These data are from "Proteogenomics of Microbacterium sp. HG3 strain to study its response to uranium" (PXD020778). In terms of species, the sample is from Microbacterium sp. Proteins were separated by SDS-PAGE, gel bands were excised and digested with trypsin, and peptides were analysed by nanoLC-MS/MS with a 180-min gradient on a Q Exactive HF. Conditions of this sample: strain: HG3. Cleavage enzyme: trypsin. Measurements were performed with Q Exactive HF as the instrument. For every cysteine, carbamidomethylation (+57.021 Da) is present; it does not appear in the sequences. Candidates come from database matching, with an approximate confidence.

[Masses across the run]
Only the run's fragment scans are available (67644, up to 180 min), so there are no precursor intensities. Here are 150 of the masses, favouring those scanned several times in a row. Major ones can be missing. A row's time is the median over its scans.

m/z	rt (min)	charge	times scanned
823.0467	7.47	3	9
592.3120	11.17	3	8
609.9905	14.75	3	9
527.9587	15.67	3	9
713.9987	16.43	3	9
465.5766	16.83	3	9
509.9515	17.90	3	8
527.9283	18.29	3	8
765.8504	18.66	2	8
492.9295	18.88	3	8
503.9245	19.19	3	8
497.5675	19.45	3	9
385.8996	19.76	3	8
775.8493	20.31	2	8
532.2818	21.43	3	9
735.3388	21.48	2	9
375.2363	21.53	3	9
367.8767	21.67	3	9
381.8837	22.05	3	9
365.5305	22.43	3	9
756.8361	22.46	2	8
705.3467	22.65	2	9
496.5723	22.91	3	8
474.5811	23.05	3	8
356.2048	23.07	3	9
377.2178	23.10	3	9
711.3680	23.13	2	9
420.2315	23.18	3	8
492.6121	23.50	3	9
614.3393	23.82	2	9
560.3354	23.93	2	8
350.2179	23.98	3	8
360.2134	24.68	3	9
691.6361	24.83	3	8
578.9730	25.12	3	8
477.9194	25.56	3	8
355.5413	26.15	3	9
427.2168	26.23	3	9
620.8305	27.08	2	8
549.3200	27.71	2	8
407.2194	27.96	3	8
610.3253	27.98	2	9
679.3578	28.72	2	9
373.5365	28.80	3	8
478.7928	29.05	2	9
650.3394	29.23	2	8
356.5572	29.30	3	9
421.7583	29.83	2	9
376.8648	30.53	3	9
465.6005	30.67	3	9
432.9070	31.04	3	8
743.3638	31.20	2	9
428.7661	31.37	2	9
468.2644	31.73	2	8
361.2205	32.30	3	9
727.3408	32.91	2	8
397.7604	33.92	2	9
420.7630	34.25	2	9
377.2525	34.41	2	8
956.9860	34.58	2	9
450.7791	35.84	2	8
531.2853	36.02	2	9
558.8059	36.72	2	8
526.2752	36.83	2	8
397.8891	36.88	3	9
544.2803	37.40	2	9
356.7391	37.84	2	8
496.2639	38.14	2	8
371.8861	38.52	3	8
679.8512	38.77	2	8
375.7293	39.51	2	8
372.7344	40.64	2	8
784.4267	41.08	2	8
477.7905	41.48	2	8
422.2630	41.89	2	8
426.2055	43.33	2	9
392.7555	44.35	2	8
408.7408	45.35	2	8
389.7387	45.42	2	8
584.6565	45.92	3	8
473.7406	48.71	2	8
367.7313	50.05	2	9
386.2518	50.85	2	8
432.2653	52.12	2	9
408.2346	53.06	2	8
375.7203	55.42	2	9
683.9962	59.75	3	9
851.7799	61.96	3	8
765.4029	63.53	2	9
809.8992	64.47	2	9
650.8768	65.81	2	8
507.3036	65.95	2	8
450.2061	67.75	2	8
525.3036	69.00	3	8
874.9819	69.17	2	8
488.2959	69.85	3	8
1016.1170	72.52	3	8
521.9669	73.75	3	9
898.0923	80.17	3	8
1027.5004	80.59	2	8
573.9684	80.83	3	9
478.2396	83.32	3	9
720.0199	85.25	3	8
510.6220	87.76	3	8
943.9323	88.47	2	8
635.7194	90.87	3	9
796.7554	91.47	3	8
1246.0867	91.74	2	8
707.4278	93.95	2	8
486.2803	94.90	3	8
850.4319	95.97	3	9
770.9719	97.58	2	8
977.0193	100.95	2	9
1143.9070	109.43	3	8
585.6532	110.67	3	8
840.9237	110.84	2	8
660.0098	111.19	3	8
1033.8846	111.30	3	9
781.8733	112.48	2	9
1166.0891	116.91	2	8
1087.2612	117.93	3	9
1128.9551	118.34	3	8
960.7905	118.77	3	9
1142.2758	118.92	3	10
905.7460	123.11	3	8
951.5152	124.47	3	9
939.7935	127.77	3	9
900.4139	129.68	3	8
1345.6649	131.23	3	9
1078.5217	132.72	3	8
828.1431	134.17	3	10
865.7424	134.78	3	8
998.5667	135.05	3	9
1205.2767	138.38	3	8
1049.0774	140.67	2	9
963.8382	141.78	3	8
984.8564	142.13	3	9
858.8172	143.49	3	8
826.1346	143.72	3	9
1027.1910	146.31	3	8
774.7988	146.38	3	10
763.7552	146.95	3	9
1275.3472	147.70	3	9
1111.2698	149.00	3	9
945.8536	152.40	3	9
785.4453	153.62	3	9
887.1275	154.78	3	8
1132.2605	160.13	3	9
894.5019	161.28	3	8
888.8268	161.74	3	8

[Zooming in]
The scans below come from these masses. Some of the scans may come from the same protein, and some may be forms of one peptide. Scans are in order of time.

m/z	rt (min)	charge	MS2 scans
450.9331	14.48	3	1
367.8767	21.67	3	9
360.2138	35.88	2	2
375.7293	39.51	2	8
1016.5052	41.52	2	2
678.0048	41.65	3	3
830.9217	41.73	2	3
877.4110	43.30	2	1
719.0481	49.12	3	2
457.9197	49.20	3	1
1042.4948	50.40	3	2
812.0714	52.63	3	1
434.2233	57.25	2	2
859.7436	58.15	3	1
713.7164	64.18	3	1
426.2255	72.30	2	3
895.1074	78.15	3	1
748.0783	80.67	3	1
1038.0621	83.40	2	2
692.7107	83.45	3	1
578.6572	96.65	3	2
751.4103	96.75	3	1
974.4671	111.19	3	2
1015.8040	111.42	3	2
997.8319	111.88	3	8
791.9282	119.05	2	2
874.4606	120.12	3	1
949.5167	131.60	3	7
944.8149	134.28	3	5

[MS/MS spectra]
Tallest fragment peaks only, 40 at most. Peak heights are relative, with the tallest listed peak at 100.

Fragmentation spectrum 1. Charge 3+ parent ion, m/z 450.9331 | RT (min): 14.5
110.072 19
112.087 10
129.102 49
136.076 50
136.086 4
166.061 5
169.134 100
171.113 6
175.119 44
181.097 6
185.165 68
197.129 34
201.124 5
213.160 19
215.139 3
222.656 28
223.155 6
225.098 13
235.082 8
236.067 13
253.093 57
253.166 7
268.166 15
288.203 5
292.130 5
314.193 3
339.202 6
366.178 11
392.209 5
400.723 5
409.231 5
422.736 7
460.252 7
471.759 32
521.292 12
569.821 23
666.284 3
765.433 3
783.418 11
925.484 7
Annotated peaks:
175.119,y1 +R
460.252,y4 +PTS
400.723,y7(2+) +PSR
471.759,y9(2+) +AA
521.292,y10(2+) +V
569.821,y11(2+) +P
213.160,b2 +IV
783.418,y7-NH3
392.209,y7-NH3(2+)
925.484,y9-NH3
185.165,a2
268.166,internal PVA
339.202,internal PVAA
112.087,immonium R-NH3
Candidate sequences:
#1 IVPVAAPSRPTSR - near certain

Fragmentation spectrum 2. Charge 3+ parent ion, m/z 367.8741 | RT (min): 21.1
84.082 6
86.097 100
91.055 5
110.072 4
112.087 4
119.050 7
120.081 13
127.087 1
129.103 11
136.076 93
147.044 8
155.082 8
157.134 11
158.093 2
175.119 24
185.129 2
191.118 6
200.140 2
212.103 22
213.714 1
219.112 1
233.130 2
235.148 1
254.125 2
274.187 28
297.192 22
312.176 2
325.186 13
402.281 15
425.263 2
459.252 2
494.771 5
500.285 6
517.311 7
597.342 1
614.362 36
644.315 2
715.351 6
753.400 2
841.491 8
Annotated peaks:
175.119,y1 +R
274.187,y2 +V
402.281,y3 +K
517.311,y4 +D
614.362,y5 +P
841.491,y8 +GGI
158.093,y1-NH3
500.285,y4-NH3
597.342,y5-NH3
233.130,a2
127.087,internal PG-CO
155.082,internal PG
212.103,internal PGG
325.186,internal PGGI
84.082,immonium K-NH3
86.097,immonium L/I
112.087,immonium R-NH3
136.076,immonium Y
Candidate sequences:
#1 YPGGIPDKVR - near certain
From: DNA polymerase III subunit alpha (dnaE, A0AAJ5VDJ0, Microbacterium maritypicum)

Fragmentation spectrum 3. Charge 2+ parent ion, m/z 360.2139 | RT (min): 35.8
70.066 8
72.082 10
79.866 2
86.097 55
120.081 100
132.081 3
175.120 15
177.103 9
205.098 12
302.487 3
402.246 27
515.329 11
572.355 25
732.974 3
Annotated peaks:
175.120,y1 +R
402.246,y4 +GAV
515.329,y5 +L
572.355,y6 +G
205.098,b2 +FG
177.103,a2
72.082,immonium V
86.097,immonium L/I
120.081,immonium F
Candidate sequences:
#1 FGLGAVR - near certain
From: DNA polymerase III subunit alpha (dnaE, A0AAJ5VDJ0, Microbacterium maritypicum)

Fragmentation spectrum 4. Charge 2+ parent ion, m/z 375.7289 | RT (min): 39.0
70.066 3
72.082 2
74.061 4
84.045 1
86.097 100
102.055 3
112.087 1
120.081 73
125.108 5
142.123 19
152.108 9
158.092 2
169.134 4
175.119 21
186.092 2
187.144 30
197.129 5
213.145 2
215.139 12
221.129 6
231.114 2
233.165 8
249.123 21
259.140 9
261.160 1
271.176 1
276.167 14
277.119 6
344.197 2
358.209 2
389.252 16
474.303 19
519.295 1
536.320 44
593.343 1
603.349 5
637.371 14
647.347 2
Annotated peaks:
271.176,b3 +AAK
72.082,immonium V
120.081,immonium F
Candidate sequences:
#1 AAKFSVK - toss-up
From: Glutamyl-tRNA reductase (hemA, A0A4Y3QPA7, Microbacterium testaceum), if the peptide is right

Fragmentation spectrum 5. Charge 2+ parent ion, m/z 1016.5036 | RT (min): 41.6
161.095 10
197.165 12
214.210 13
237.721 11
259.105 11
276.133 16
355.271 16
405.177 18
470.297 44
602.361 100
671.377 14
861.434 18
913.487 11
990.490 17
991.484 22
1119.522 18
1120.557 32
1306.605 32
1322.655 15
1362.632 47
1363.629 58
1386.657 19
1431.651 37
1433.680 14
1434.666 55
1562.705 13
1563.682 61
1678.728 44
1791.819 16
Annotated peaks:
602.361,y5
861.434,y8 +GSD
990.490,y9 +E
1119.522,y10 +E
1362.632,y12 +GW
1433.680,y13 +A
1562.705,y14 +E
355.271,b3 +KLL
470.297,b4 +D
913.487,b8
1363.629,y12 13C
Candidate sequences:
#1 KLLDEAGWEEGSDGIREK - very likely

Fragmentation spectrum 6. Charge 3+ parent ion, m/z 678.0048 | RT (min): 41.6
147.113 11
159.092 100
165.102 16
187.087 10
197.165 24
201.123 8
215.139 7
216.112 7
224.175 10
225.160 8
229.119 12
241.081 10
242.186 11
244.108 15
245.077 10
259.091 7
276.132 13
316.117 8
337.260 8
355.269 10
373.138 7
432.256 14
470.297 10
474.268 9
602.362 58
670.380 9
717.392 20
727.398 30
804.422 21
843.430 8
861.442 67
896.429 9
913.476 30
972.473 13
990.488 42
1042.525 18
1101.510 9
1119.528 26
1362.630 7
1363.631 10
Same neutral mass as scan 5, in a different charge state and at about the same time. The peaks in common include that scan's b3, b4, b8, y5, y8, y9, y10 and y12.
Annotated peaks:
147.113,y1 +K
432.256,y3 +RE
602.362,y5 +GI
717.392,y6 +D
804.422,y7 +S
861.442,y8 +G
990.488,y9 +E
1119.528,y10 +E
1362.630,y12 +GW
242.186,b2 +KL
355.269,b3 +L
470.297,b4 +D
670.380,b6 +EA
727.398,b7 +G
913.476,b8 +W
1042.525,b9 +E
843.430,y8-H2O
972.473,y9-H2O
1101.510,y10-H2O
224.175,b2-H2O
225.160,b2-NH3
337.260,b3-H2O
201.123,internal LD-CO
216.112,internal GW-CO
229.119,internal LD
241.081,internal EE-H2O
244.108,internal GW
245.077,internal DE
259.091,internal EE
373.138,internal DEAG
159.092,immonium W
1363.631,y12 13C
Candidate sequences:
#1 KLLDEAGWEEGSDGIREK - near certain

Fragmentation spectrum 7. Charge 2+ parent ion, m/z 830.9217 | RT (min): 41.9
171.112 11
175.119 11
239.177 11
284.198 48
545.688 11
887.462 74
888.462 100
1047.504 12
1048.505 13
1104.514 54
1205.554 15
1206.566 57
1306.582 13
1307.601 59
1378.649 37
Annotated peaks:
175.119,y1 +R
887.462,y8
1047.504,y9 +C
1104.514,y10 +G
1205.554,y11 +T
1306.582,y12 +T
171.112,b2 +GL
284.198,b3 +I
1048.505,y9 13C
Candidate sequences:
#1 GLIATTGCPSGEIQTR - near certain
From: DNA polymerase III subunit alpha (dnaE, A0AAJ5VDJ0, Microbacterium maritypicum)

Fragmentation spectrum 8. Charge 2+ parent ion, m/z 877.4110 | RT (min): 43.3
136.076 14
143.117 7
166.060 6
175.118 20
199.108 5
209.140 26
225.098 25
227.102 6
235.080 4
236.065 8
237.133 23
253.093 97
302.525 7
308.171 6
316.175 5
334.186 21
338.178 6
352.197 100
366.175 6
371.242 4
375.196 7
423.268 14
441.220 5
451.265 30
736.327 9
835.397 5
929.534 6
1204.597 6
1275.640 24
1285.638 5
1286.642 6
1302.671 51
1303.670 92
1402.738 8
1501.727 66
Annotated peaks:
175.118,y1 +R
375.196,y3 +AE
929.534,y8
1204.597,y10 +CD
1275.640,y11 +A
1501.727,y13 +PE
253.093,b2 +DH
235.080,b2-H2O
225.098,a2
Candidate sequences:
#1 DHPEACDNTLLIAER - very likely
From: DNA polymerase III subunit alpha (dnaE, A0AAJ5VDJ0, Microbacterium maritypicum)

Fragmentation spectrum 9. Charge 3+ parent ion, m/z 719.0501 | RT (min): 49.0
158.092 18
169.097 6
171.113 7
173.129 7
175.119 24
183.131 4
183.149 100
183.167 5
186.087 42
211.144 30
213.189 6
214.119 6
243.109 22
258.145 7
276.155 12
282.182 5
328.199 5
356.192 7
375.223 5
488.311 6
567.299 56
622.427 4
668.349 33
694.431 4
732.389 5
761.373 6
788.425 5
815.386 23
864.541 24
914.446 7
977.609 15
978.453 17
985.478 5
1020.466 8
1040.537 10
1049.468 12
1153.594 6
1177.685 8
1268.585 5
Annotated peaks:
175.119,y1 +R
567.299,y5
668.349,y6 +T
815.386,y7 +M(ox)
978.453,y8 +Y
1049.468,y9 +A
186.087,b2 +NA
243.109,b3 +G
356.192,b4 +I
694.431,b7 +KPI
864.541,b9 +IG
977.609,b10 +L
1177.685,b12 +EA
914.446,y8-CH4SO
158.092,a2
328.199,a4
171.113,internal GI
183.149,internal PI-CO
211.144,internal PI
Candidate sequences:
#1 NAGIKPIIGLEAYM(ox)TPGTHR - near certain
From: a variant or close relative of DNA polymerase III subunit alpha (dnaE, A0AAJ5VDJ0, Microbacterium maritypicum)

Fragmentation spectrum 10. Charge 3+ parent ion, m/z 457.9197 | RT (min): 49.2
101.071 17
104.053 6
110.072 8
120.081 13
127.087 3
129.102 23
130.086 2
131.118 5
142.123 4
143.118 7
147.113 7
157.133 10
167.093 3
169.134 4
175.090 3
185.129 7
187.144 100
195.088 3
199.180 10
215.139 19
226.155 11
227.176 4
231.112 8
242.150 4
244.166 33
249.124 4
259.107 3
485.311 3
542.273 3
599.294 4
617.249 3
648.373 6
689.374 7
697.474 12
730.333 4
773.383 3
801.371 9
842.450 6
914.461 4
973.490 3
Annotated peaks:
147.113,y1 +K
244.166,y2 +P
485.311,y5 +GAL
648.373,y6 +Y
842.450,y8 +GH
973.490,y9 +M
215.139,b2 +TL
129.102,y1-H2O
130.086,y1-NH3
226.155,y2-H2O
187.144,a2
157.133,internal LA-CO
167.093,internal GH-CO
185.129,internal LA
195.088,internal GH
199.180,internal LL-CO
227.176,internal LL
242.150,internal GAL
104.053,immonium M
110.072,immonium H
Candidate sequences:
#1 TLLAMGHYGALPK - near certain
From: APC family permease (PWF71_13450, A0AAJ5V9Y1, Microbacterium maritypicum)

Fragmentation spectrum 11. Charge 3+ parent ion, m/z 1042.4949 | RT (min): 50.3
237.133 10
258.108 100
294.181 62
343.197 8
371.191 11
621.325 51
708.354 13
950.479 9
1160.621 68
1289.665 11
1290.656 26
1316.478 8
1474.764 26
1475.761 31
Annotated peaks:
294.181,y2 +FK
621.325,y5 +PTE
708.354,y6 +S
950.479,y8 +EL
1160.621,y10 +PI
1289.665,y11 +E
1474.764,y13 +GK
258.108,b3 +AGE
371.191,b4 +L
343.197,a4
237.133,internal VH
1475.761,y13 13C
Candidate sequences:
#1 AGELSM(ox)DQDTHDVHVGKEPIELSPTEFK - very likely
From: Response regulator transcription factor (NMQ05_13535, A0ACD4B3V8, Microbacterium maritypicum)

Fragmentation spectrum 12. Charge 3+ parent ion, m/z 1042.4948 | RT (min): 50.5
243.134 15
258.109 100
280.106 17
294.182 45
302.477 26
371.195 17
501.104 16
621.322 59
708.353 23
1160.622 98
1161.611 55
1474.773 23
The same precursor as scan 11 and at about the same time. Shared peaks include scan 11's b3, b4, y2, y5, y6, y10 and y13.
Annotated peaks:
294.182,y2 +FK
621.322,y5 +PTE
708.353,y6 +S
1160.622,y10
1474.773,y13 +GKE
258.109,b3 +AGE
371.195,b4 +L
243.134,internal EL
Candidate sequences:
#1 AGELSM(ox)DQDTHDVHVGKEPIELSPTEFK - very likely
From: Response regulator transcription factor (NMQ05_13535, A0ACD4B3V8, Microbacterium maritypicum)

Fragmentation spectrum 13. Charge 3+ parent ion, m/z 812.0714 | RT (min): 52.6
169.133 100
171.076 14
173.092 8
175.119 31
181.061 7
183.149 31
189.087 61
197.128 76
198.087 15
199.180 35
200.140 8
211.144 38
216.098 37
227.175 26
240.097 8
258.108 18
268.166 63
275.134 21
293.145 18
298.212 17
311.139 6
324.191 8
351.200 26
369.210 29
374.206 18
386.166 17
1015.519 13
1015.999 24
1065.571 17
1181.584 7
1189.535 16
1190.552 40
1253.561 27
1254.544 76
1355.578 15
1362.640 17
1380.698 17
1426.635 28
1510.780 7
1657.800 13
Annotated peaks:
1065.571,y8
1380.698,y11 +SID
1015.519,y16(2+)
189.087,b2 +TS
171.076,b2-H2O
258.108,b3-H2O
386.166,b4-H2O
Candidate sequences:
#1 TSSQPLYFESIDEKYRDQVK as its M+1 isotope - toss-up

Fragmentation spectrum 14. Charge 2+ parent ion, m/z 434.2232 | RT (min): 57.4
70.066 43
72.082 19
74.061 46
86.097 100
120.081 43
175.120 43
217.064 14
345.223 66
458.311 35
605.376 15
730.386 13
Annotated peaks:
175.120,y1 +R
345.223,y3 +GL
458.311,y4 +L
605.376,y5 +F
86.097,immonium L/I
120.081,immonium F
Candidate sequences:
#1 M(ox)DFLGLR - near certain
From: DNA polymerase III subunit alpha (dnaE, A0AAJ5VDJ0, Microbacterium maritypicum)

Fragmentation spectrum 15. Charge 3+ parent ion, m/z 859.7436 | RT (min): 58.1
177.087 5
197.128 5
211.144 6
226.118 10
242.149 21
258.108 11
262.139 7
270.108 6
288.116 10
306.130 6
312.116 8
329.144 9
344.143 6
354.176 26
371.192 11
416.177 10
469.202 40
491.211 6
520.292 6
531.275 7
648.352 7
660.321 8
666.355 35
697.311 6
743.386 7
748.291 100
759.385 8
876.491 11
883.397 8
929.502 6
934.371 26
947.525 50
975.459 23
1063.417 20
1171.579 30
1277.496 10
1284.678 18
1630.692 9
Annotated peaks:
262.139,y2 +DK
491.211,y4 +ND
748.291,y6 +PC
934.371,y7 +W
1063.417,y8 +E
1277.496,y10 +DV
1630.692,y14
666.355,b7
876.491,b9 +PL
947.525,b10 +A
520.292,b5-H2O
648.352,b7-H2O
211.144,internal PL
226.118,internal GAP
344.143,internal DVE
354.176,internal PGAQ
469.202,internal PGAQD
Candidate sequences:
#1 TVHTVGAPLAPGAQDVEWPCNDDK - very likely
Apparently also in the isolation window: SSKIDEVTDPVLQEAS [z=2] - y2 177.087, y3 306.130, b5 531.275, b6 660.321, y7 743.386, b7 759.385, b9 975.459, b11 1171.579

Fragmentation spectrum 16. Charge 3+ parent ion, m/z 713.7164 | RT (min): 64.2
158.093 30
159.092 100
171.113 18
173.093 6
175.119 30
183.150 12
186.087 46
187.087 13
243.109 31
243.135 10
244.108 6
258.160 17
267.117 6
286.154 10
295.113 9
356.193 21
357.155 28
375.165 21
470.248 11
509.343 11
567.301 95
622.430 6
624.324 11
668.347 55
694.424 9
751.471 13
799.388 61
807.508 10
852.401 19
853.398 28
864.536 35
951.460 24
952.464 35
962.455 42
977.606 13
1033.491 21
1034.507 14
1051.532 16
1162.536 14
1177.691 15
Compared with scan 9, this peptide measures about 16.00 Da lighter. Recurring here: scan 9's b4, b7, b9, b10, b12, y1, y5 and y6. Moved by the same mass: that scan's y7 to 799.388, y8 to 962.455.
Annotated peaks:
175.119,y1 +R
470.248,y4 +GTH
567.301,y5 +P
668.347,y6 +T
799.388,y7 +M
962.455,y8 +Y
1033.491,y9 +A
1162.536,y10 +E
186.087,b2 +NA
243.109,b3 +G
356.193,b4 +I
694.424,b7 +KPI
807.508,b8 +I
864.536,b9 +G
977.606,b10 +L
1177.691,b12 +EA
158.093,a2
171.113,internal GI
243.135,internal LE
267.117,internal YM-CO
295.113,internal YM
Candidate sequences:
#1 NAGIKPIIGLEAYMTPGTHR - near certain
From: a variant or close relative of DNA polymerase III subunit alpha (dnaE, A0AAJ5VDJ0, Microbacterium maritypicum)

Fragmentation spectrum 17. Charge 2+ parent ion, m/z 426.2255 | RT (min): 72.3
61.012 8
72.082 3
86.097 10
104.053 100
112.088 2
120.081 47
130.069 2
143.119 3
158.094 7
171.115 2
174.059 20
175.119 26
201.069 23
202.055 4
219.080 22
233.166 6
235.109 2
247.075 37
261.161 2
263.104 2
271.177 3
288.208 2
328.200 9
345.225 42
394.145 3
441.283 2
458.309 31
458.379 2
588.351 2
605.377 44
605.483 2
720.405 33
Against scan 14, the neutral mass is about 16.00 Da lighter. The peaks in common include scan 14's y1, y3, y4 and y5.
Annotated peaks:
175.119,y1 +R
345.225,y3 +GL
458.309,y4 +L
605.377,y5 +F
720.405,y6 +D
247.075,b2 +MD
394.145,b3 +F
158.094,y1-NH3
271.177,y2-NH3
328.200,y3-NH3
441.283,y4-NH3
588.351,y5-NH3
219.080,a2
143.119,internal LG-CO
171.115,internal LG
233.166,internal FL-CO
235.109,internal DF-CO
261.161,internal FL
263.104,internal DF
86.097,immonium L/I
104.053,immonium M
112.088,immonium R-NH3
120.081,immonium F
Candidate sequences:
#1 MDFLGLR - near certain
From: DNA polymerase III subunit alpha (dnaE, A0AAJ5VDJ0, Microbacterium maritypicum)

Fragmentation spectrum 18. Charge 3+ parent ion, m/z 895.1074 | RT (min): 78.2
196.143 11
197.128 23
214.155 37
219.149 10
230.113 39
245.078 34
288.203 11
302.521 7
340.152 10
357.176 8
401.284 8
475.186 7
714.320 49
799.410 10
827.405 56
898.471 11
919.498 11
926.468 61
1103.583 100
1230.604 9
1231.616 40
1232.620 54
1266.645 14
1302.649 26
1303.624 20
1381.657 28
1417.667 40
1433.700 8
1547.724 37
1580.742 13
Annotated peaks:
919.498,y8
1103.583,y10 +PS
1266.645,y11 +Y
714.320,b6
827.405,b7 +I
926.468,b8 +V
1302.649,b11 +TQF
1417.667,b12 +D
1580.742,b13 +Y
799.410,a7
230.113,internal TQ
Candidate sequences:
#1 REQDGQIVTQFDYPSCESLGLIK - very likely
From: DNA polymerase III subunit alpha (dnaE, A0AAJ5VDJ0, Microbacterium maritypicum)

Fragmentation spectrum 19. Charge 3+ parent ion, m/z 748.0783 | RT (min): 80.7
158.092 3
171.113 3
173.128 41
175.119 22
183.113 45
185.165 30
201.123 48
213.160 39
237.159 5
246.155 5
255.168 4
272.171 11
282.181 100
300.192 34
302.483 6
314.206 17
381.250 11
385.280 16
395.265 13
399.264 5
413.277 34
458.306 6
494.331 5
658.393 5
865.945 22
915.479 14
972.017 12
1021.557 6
Annotated peaks:
175.119,y1 +R
246.155,y2 +A
458.306,y4 +LV
658.393,y6 +AE
865.945,y15(2+)
915.479,y16(2+) +V
972.017,y17(2+) +I
1021.557,y18(2+) +V
201.123,b2 +VT
300.192,b3 +V
413.277,b4 +I
158.092,y1-NH3
183.113,b2-H2O
282.181,b3-H2O
395.265,b4-H2O
494.331,b5-H2O
173.128,a2
385.280,a4
171.113,internal VA
185.165,internal VI-CO
213.160,internal VI
314.206,internal TVI
Candidate sequences:
#1 VTVIVPTFNERDNVAELVAR - very likely

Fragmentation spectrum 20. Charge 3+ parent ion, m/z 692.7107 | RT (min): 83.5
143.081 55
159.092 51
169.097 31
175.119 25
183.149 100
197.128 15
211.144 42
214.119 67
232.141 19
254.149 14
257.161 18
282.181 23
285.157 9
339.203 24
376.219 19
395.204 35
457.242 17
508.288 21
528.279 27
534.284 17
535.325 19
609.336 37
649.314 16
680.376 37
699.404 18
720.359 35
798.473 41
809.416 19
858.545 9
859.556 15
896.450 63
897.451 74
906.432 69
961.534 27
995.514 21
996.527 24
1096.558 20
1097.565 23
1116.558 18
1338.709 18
Annotated peaks:
175.119,y1 +R
232.141,y2 +G
395.204,y3 +Y
508.288,y4 +I
609.336,y5 +T
680.376,y6 +A
809.416,y7 +E
896.450,y8 +S
995.514,y9 +V
1096.558,y10 +T
143.081,b2 +AA
214.119,b3 +A
285.157,b4 +A
528.279,b7 +SGV
257.161,a4
254.149,internal GVP
282.181,internal PIA
339.203,internal PIAG
897.451,y8 13C
1097.565,y10 13C
Candidate sequences:
#1 AAAASGVPIAGLTVSEATIYGR as its M+1 isotope - near certain

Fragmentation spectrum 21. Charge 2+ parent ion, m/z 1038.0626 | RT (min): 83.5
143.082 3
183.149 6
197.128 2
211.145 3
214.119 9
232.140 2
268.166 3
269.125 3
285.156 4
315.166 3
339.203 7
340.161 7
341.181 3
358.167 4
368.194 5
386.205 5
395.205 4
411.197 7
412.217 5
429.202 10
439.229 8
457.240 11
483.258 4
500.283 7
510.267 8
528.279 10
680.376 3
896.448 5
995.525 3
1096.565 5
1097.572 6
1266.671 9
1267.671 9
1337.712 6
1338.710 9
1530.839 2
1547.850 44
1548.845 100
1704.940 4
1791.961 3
Annotated peaks:
232.140,y2 +GR
395.205,y3 +Y
680.376,y6 +ATI
896.448,y8 +SE
995.525,y9 +V
1096.565,y10 +T
1266.671,y12 +GL
1337.712,y13 +A
1547.850,y15 +PI
143.082,b2 +AA
214.119,b3 +A
285.156,b4 +A
528.279,b7 +SGV
411.197,b6-H2O
510.267,b7-H2O
500.283,a7
315.166,internal ASGV
339.203,internal PIAG
341.181,internal SGVP
1097.572,y10 13C
1267.671,y12 13C
1338.710,y13 13C
Candidate sequences:
#1 AAAASGVPIAGLTVSEATIYGR - near certain

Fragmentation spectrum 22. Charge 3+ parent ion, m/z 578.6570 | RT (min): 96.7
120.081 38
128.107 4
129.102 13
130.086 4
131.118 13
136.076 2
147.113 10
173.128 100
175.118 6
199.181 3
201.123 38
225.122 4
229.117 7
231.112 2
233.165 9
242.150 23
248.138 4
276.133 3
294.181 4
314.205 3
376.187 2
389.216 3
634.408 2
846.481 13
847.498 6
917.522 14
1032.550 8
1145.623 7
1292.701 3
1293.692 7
Annotated peaks:
147.113,y1 +K
294.181,y2 +F
634.408,y5 +RLA
846.481,y7 +PD
917.522,y8 +A
1032.550,y9 +D
1145.623,y10 +L
1292.701,y11 +F
201.123,b2 +SL
314.205,b3 +L
129.102,y1-H2O
130.086,y1-NH3
173.128,a2
229.117,internal LD
242.150,internal LQ
248.138,internal QF-CO
276.133,internal QF
376.187,internal FLD
389.216,internal LQF
120.081,immonium F
Candidate sequences:
#1 SLLQFLDAPDRLAFK - near certain

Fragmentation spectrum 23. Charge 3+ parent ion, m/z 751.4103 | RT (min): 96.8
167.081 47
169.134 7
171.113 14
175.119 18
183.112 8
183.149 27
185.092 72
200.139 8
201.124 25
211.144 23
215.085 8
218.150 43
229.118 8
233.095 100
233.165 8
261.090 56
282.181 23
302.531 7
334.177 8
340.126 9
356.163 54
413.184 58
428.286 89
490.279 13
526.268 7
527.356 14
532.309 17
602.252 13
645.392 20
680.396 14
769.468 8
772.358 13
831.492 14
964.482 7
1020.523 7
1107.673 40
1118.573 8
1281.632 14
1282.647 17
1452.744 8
Annotated peaks:
218.150,y2 +AK
428.286,y4 +PL
527.356,y5 +V
1107.673,y11
261.090,b2 +EM
200.139,y2-H2O
201.124,y2-NH3
356.163,b3-H2O
413.184,b4-H2O
526.268,b5-H2O
233.095,a2
171.113,internal LG
183.149,internal PL-CO
211.144,internal PL
229.118,internal EV
282.181,internal PLA
334.177,internal GLY
340.126,internal SDH
Candidate sequences:
#1 EMLGLYVSDHPLAGLEVPLAK - very likely
From: DNA polymerase III subunit alpha (dnaE, A0AAJ5VDJ0, Microbacterium maritypicum)

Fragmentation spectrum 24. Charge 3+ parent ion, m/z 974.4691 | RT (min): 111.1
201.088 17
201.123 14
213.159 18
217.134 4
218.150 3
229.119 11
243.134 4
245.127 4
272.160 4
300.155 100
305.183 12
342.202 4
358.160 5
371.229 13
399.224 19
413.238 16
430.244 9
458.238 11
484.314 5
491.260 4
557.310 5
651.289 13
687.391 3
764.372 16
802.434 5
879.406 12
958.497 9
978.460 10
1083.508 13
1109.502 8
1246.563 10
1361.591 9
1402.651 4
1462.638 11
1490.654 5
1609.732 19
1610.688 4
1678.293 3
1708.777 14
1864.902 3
Annotated peaks:
218.150,y2 +AK
305.183,y3 +S
491.260,y4 +W
651.289,y5 +C
764.372,y6 +I
879.406,y7 +D
978.460,y8 +V
1109.502,y9 +M
1246.563,y10 +H
1361.591,y11 +D
1462.638,y12 +T
1609.732,y13 +F
1708.777,y14 +V
1864.902,y16 +GV
1083.508,y19(2+) +PGF
300.155,b3 +VAE
399.224,b4 +V
201.123,y2-NH3
1402.651,y25-H2O(2+)
272.160,a3
371.229,a4
201.088,internal AE
213.159,internal VL
229.119,internal EV
243.134,internal LE
342.202,internal EVL
358.160,internal LED
413.238,internal AEVL
458.238,internal PGFGV
557.310,internal PGFGVV
Candidate sequences:
#1 VAEVLEDPGFGVVFTDHMVDICWSAK - near certain

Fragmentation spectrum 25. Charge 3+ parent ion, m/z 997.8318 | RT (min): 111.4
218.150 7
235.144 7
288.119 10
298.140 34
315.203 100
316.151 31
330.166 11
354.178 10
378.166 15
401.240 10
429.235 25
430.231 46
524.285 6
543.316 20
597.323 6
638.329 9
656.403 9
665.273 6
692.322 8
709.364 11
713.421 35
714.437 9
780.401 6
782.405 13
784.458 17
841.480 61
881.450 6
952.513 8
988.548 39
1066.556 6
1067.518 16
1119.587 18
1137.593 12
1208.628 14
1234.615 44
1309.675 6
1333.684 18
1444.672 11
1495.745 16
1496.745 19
Annotated peaks:
218.150,y2 +AK
315.203,y3 +P
430.231,y4 +D
543.316,y5 +I
656.403,y6 +I
713.421,y7 +G
784.458,y8 +A
841.480,y9 +G
988.548,y10 +F
1119.587,y11 +M
1234.615,y12 +D
1333.684,y13 +V
1496.745,y14 +Y
316.151,b3 +VSE
429.235,b4 +L
597.323,b6 +PA
782.405,b8 +GQ
952.513,b10 +GL
1066.556,b11 +N
1137.593,b12 +A
1208.628,b13 +A
1309.675,b14 +T
1495.745,b16 +GE
298.140,b3-H2O
401.240,a4
288.119,internal TGE
330.166,internal SEL
354.178,internal PAGQ
378.166,internal YVD
524.285,internal PAGQGL
Candidate sequences:
#1 VSELPAGQGLNAATGEYVDMFGAGIIDPAK - near certain

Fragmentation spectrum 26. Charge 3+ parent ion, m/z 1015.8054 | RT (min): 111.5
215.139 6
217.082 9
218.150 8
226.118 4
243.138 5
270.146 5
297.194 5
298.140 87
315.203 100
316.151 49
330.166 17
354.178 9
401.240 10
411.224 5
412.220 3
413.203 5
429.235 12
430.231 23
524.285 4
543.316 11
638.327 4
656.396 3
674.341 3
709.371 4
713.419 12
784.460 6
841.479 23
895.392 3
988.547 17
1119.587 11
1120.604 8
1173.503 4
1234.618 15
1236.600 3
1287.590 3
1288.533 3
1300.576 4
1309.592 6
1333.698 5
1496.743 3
Annotated peaks:
218.150,y2 +AK
315.203,y3 +P
430.231,y4 +D
543.316,y5 +I
656.396,y6 +I
713.419,y7 +G
784.460,y8 +A
841.479,y9 +G
988.547,y10 +F
316.151,b3 +VSE
429.235,b4 +L
297.194,y3-H2O
412.220,y4-H2O
413.203,y4-NH3
298.140,b3-H2O
411.224,b4-H2O
1119.587,b12-H2O
401.240,a4
217.082,internal SE
226.118,internal PAG
330.166,internal SEL
354.178,internal PAGQ
524.285,internal PAGQGL
Candidate sequences:
#1 VSELPAGQGLNAATGEYVDM(ox)FGAGIIDPAK and a calcium ion in place of two protons (+37.947 Da), position not fixed by the fragments - toss-up

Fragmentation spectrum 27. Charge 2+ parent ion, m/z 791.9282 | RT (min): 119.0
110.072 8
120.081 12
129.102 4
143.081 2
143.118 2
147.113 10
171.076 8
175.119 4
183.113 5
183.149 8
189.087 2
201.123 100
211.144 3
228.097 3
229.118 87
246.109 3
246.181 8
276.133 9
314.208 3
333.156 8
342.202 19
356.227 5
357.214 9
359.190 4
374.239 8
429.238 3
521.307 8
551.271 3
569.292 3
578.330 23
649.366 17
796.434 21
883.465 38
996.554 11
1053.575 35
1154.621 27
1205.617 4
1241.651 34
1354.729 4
Annotated peaks:
147.113,y1 +K
246.181,y2 +V
374.239,y3 +Q
521.307,y4 +F
578.330,y5 +G
649.366,y6 +A
796.434,y7 +F
883.465,y8 +S
996.554,y9 +L
1053.575,y10 +G
1154.621,y11 +T
1241.651,y12 +S
1354.729,y13 +L
229.118,b2 +DL
342.202,b3 +L
429.238,b4 +S
129.102,y1-H2O
356.227,y3-H2O
357.214,y3-NH3
569.292,b6-H2O
201.123,a2
314.208,a3
171.076,internal ST-H2O
189.087,internal ST
228.097,internal STG-H2O
246.109,internal STG
276.133,internal FQ
333.156,internal GFQ
359.190,internal LSTG
120.081,immonium F
Candidate sequences:
#1 DLLSTGLSFAGFQVK - near certain
From: Response regulator transcription factor (NMQ05_13535, A0ACD4B3V8, Microbacterium maritypicum)

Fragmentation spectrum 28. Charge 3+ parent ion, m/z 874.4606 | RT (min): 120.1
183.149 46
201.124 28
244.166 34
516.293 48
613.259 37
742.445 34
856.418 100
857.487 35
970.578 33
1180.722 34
Annotated peaks:
516.293,y4
857.487,y7 +DII
970.578,y8 +L
1180.722,y10 +PL
Candidate sequences:
#1 QWGVHAAGVIMSSDPLLDIIPIMR as its M+2 isotope - long shot
#2 Q(deam)WGVHAAGVIMSSDPLLDIIPIMR as its M+1 isotope - long shot
The extra dalton could be deamidation or an isotope peak.
From: DNA polymerase III subunit alpha (dnaE, A0AAJ5VDJ0, Microbacterium maritypicum), if the peptide is right

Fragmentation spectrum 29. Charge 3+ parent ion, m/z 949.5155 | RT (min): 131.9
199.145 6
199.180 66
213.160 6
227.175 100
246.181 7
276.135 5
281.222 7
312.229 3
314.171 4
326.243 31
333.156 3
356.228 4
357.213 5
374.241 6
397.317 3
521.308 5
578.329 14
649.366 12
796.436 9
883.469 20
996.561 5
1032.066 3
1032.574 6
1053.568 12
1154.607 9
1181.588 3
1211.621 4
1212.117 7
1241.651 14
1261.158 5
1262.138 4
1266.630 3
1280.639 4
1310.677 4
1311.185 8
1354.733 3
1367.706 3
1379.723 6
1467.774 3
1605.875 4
Against scan 27, this peptide measures about 1263.68 Da heavier. Shared peaks include scan 27's y6, y7, y8, y9, y10, y11, y12 and y13. Moved by the same mass: scan 27's b3 to 1605.875 (b14 here).
Annotated peaks:
246.181,y2 +VK
374.241,y3 +Q
521.308,y4 +F
578.329,y5 +G
649.366,y6 +A
796.436,y7 +F
883.469,y8 +S
996.561,y9 +L
1053.568,y10 +G
1154.607,y11 +T
1241.651,y12 +S
1354.733,y13 +L
1032.066,y19(2+)
1211.621,y22(2+) +DDE
1261.158,y23(2+) +V
1310.677,y24(2+) +V
227.175,b2 +IL
326.243,b3 +V
1379.723,b12
1605.875,b14 +LL
356.228,y3-H2O
357.213,y3-NH3
199.180,a2
199.145,internal VV
213.160,internal LV
276.135,internal FQ
312.229,internal LVV
314.171,internal VVD
333.156,internal GFQ
1032.574,y19(2+) 13C
1212.117,y22(2+) 13C
1311.185,y24(2+) 13C
Candidate sequences:
#1 ILVVDDEPNIRDLLSTGLSFAGFQVK - near certain
From: Response regulator transcription factor (NMQ05_13535, A0ACD4B3V8, Microbacterium maritypicum)

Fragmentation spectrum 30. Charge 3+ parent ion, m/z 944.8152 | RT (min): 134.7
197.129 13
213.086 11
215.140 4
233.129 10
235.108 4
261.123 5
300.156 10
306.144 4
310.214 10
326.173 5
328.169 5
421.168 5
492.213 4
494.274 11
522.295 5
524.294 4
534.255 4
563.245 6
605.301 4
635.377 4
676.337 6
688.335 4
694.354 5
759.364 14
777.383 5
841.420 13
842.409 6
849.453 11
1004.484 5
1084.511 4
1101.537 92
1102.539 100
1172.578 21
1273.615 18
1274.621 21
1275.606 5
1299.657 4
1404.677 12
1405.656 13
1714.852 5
Annotated peaks: no assignments
Candidate sequences: unidentified

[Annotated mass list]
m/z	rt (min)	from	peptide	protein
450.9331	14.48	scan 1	IVPVAAPSRPTSR	-
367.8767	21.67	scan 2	YPGGIPDKVR	dnaE
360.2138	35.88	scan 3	FGLGAVR	dnaE
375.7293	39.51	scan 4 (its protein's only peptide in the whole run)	AAKFSVK (uncertain)	hemA, if the peptide is right (rests on one peptide)
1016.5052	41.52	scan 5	KLLDEAGWEEGSDGIREK	-
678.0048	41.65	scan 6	KLLDEAGWEEGSDGIREK	-
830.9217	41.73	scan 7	GLIATTGCPSGEIQTR	dnaE
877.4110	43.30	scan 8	DHPEACDNTLLIAER	dnaE
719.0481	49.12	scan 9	NAGIKPIIGLEAYM(ox)TPGTHR	a variant or close relative of dnaE
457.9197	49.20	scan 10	TLLAMGHYGALPK	APC family permease (A0AAJ5V9Y1)
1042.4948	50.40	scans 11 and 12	AGELSM(ox)DQDTHDVHVGKEPIELSPTEFK	Response regulator transcription factor (A0ACD4B3V8)
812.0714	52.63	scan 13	TSSQPLYFESIDEKYRDQVK as its M+1 isotope (uncertain)	-
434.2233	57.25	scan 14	M(ox)DFLGLR	dnaE
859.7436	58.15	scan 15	TVHTVGAPLAPGAQDVEWPCNDDK	-
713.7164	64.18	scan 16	NAGIKPIIGLEAYMTPGTHR	a variant or close relative of dnaE
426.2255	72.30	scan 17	MDFLGLR	dnaE
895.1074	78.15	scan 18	REQDGQIVTQFDYPSCESLGLIK	dnaE
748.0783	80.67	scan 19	VTVIVPTFNERDNVAELVAR	-
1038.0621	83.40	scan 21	AAAASGVPIAGLTVSEATIYGR	-
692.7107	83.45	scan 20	AAAASGVPIAGLTVSEATIYGR as its M+1 isotope	-
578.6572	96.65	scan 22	SLLQFLDAPDRLAFK	-
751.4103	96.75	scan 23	EMLGLYVSDHPLAGLEVPLAK	dnaE
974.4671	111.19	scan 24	VAEVLEDPGFGVVFTDHMVDICWSAK	-
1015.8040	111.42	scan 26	VSELPAGQGLNAATGEYVDM(ox)FGAGIIDPAK with a calcium ion in place of two protons (+37.947 Da) (unlocalised) (only a guess)	-
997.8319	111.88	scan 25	VSELPAGQGLNAATGEYVDMFGAGIIDPAK	-
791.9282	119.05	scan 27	DLLSTGLSFAGFQVK	Response regulator transcription factor (A0ACD4B3V8)
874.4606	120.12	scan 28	QWGVHAAGVIMSSDPLLDIIPIMR as its M+2 isotope (only a guess)	dnaE, if the peptide is right
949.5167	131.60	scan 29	ILVVDDEPNIRDLLSTGLSFAGFQVK	Response regulator transcription factor (A0ACD4B3V8)
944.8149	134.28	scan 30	unassigned	-

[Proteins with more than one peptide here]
- Scans 2, 3, 7, 8, 9, 14, 16, 17, 18 and 23: 8 peptides of DNA polymerase III subunit alpha (dnaE, A0AAJ5VDJ0, Microbacterium maritypicum) or of its close relatives. Scan 28 may belong here too.
- Scans 11, 12, 27 and 29: 3 peptides of Response regulator transcription factor (NMQ05_13535, A0ACD4B3V8, Microbacterium maritypicum). These scans cover residues 6-31 and 133-160 of its 230 residues.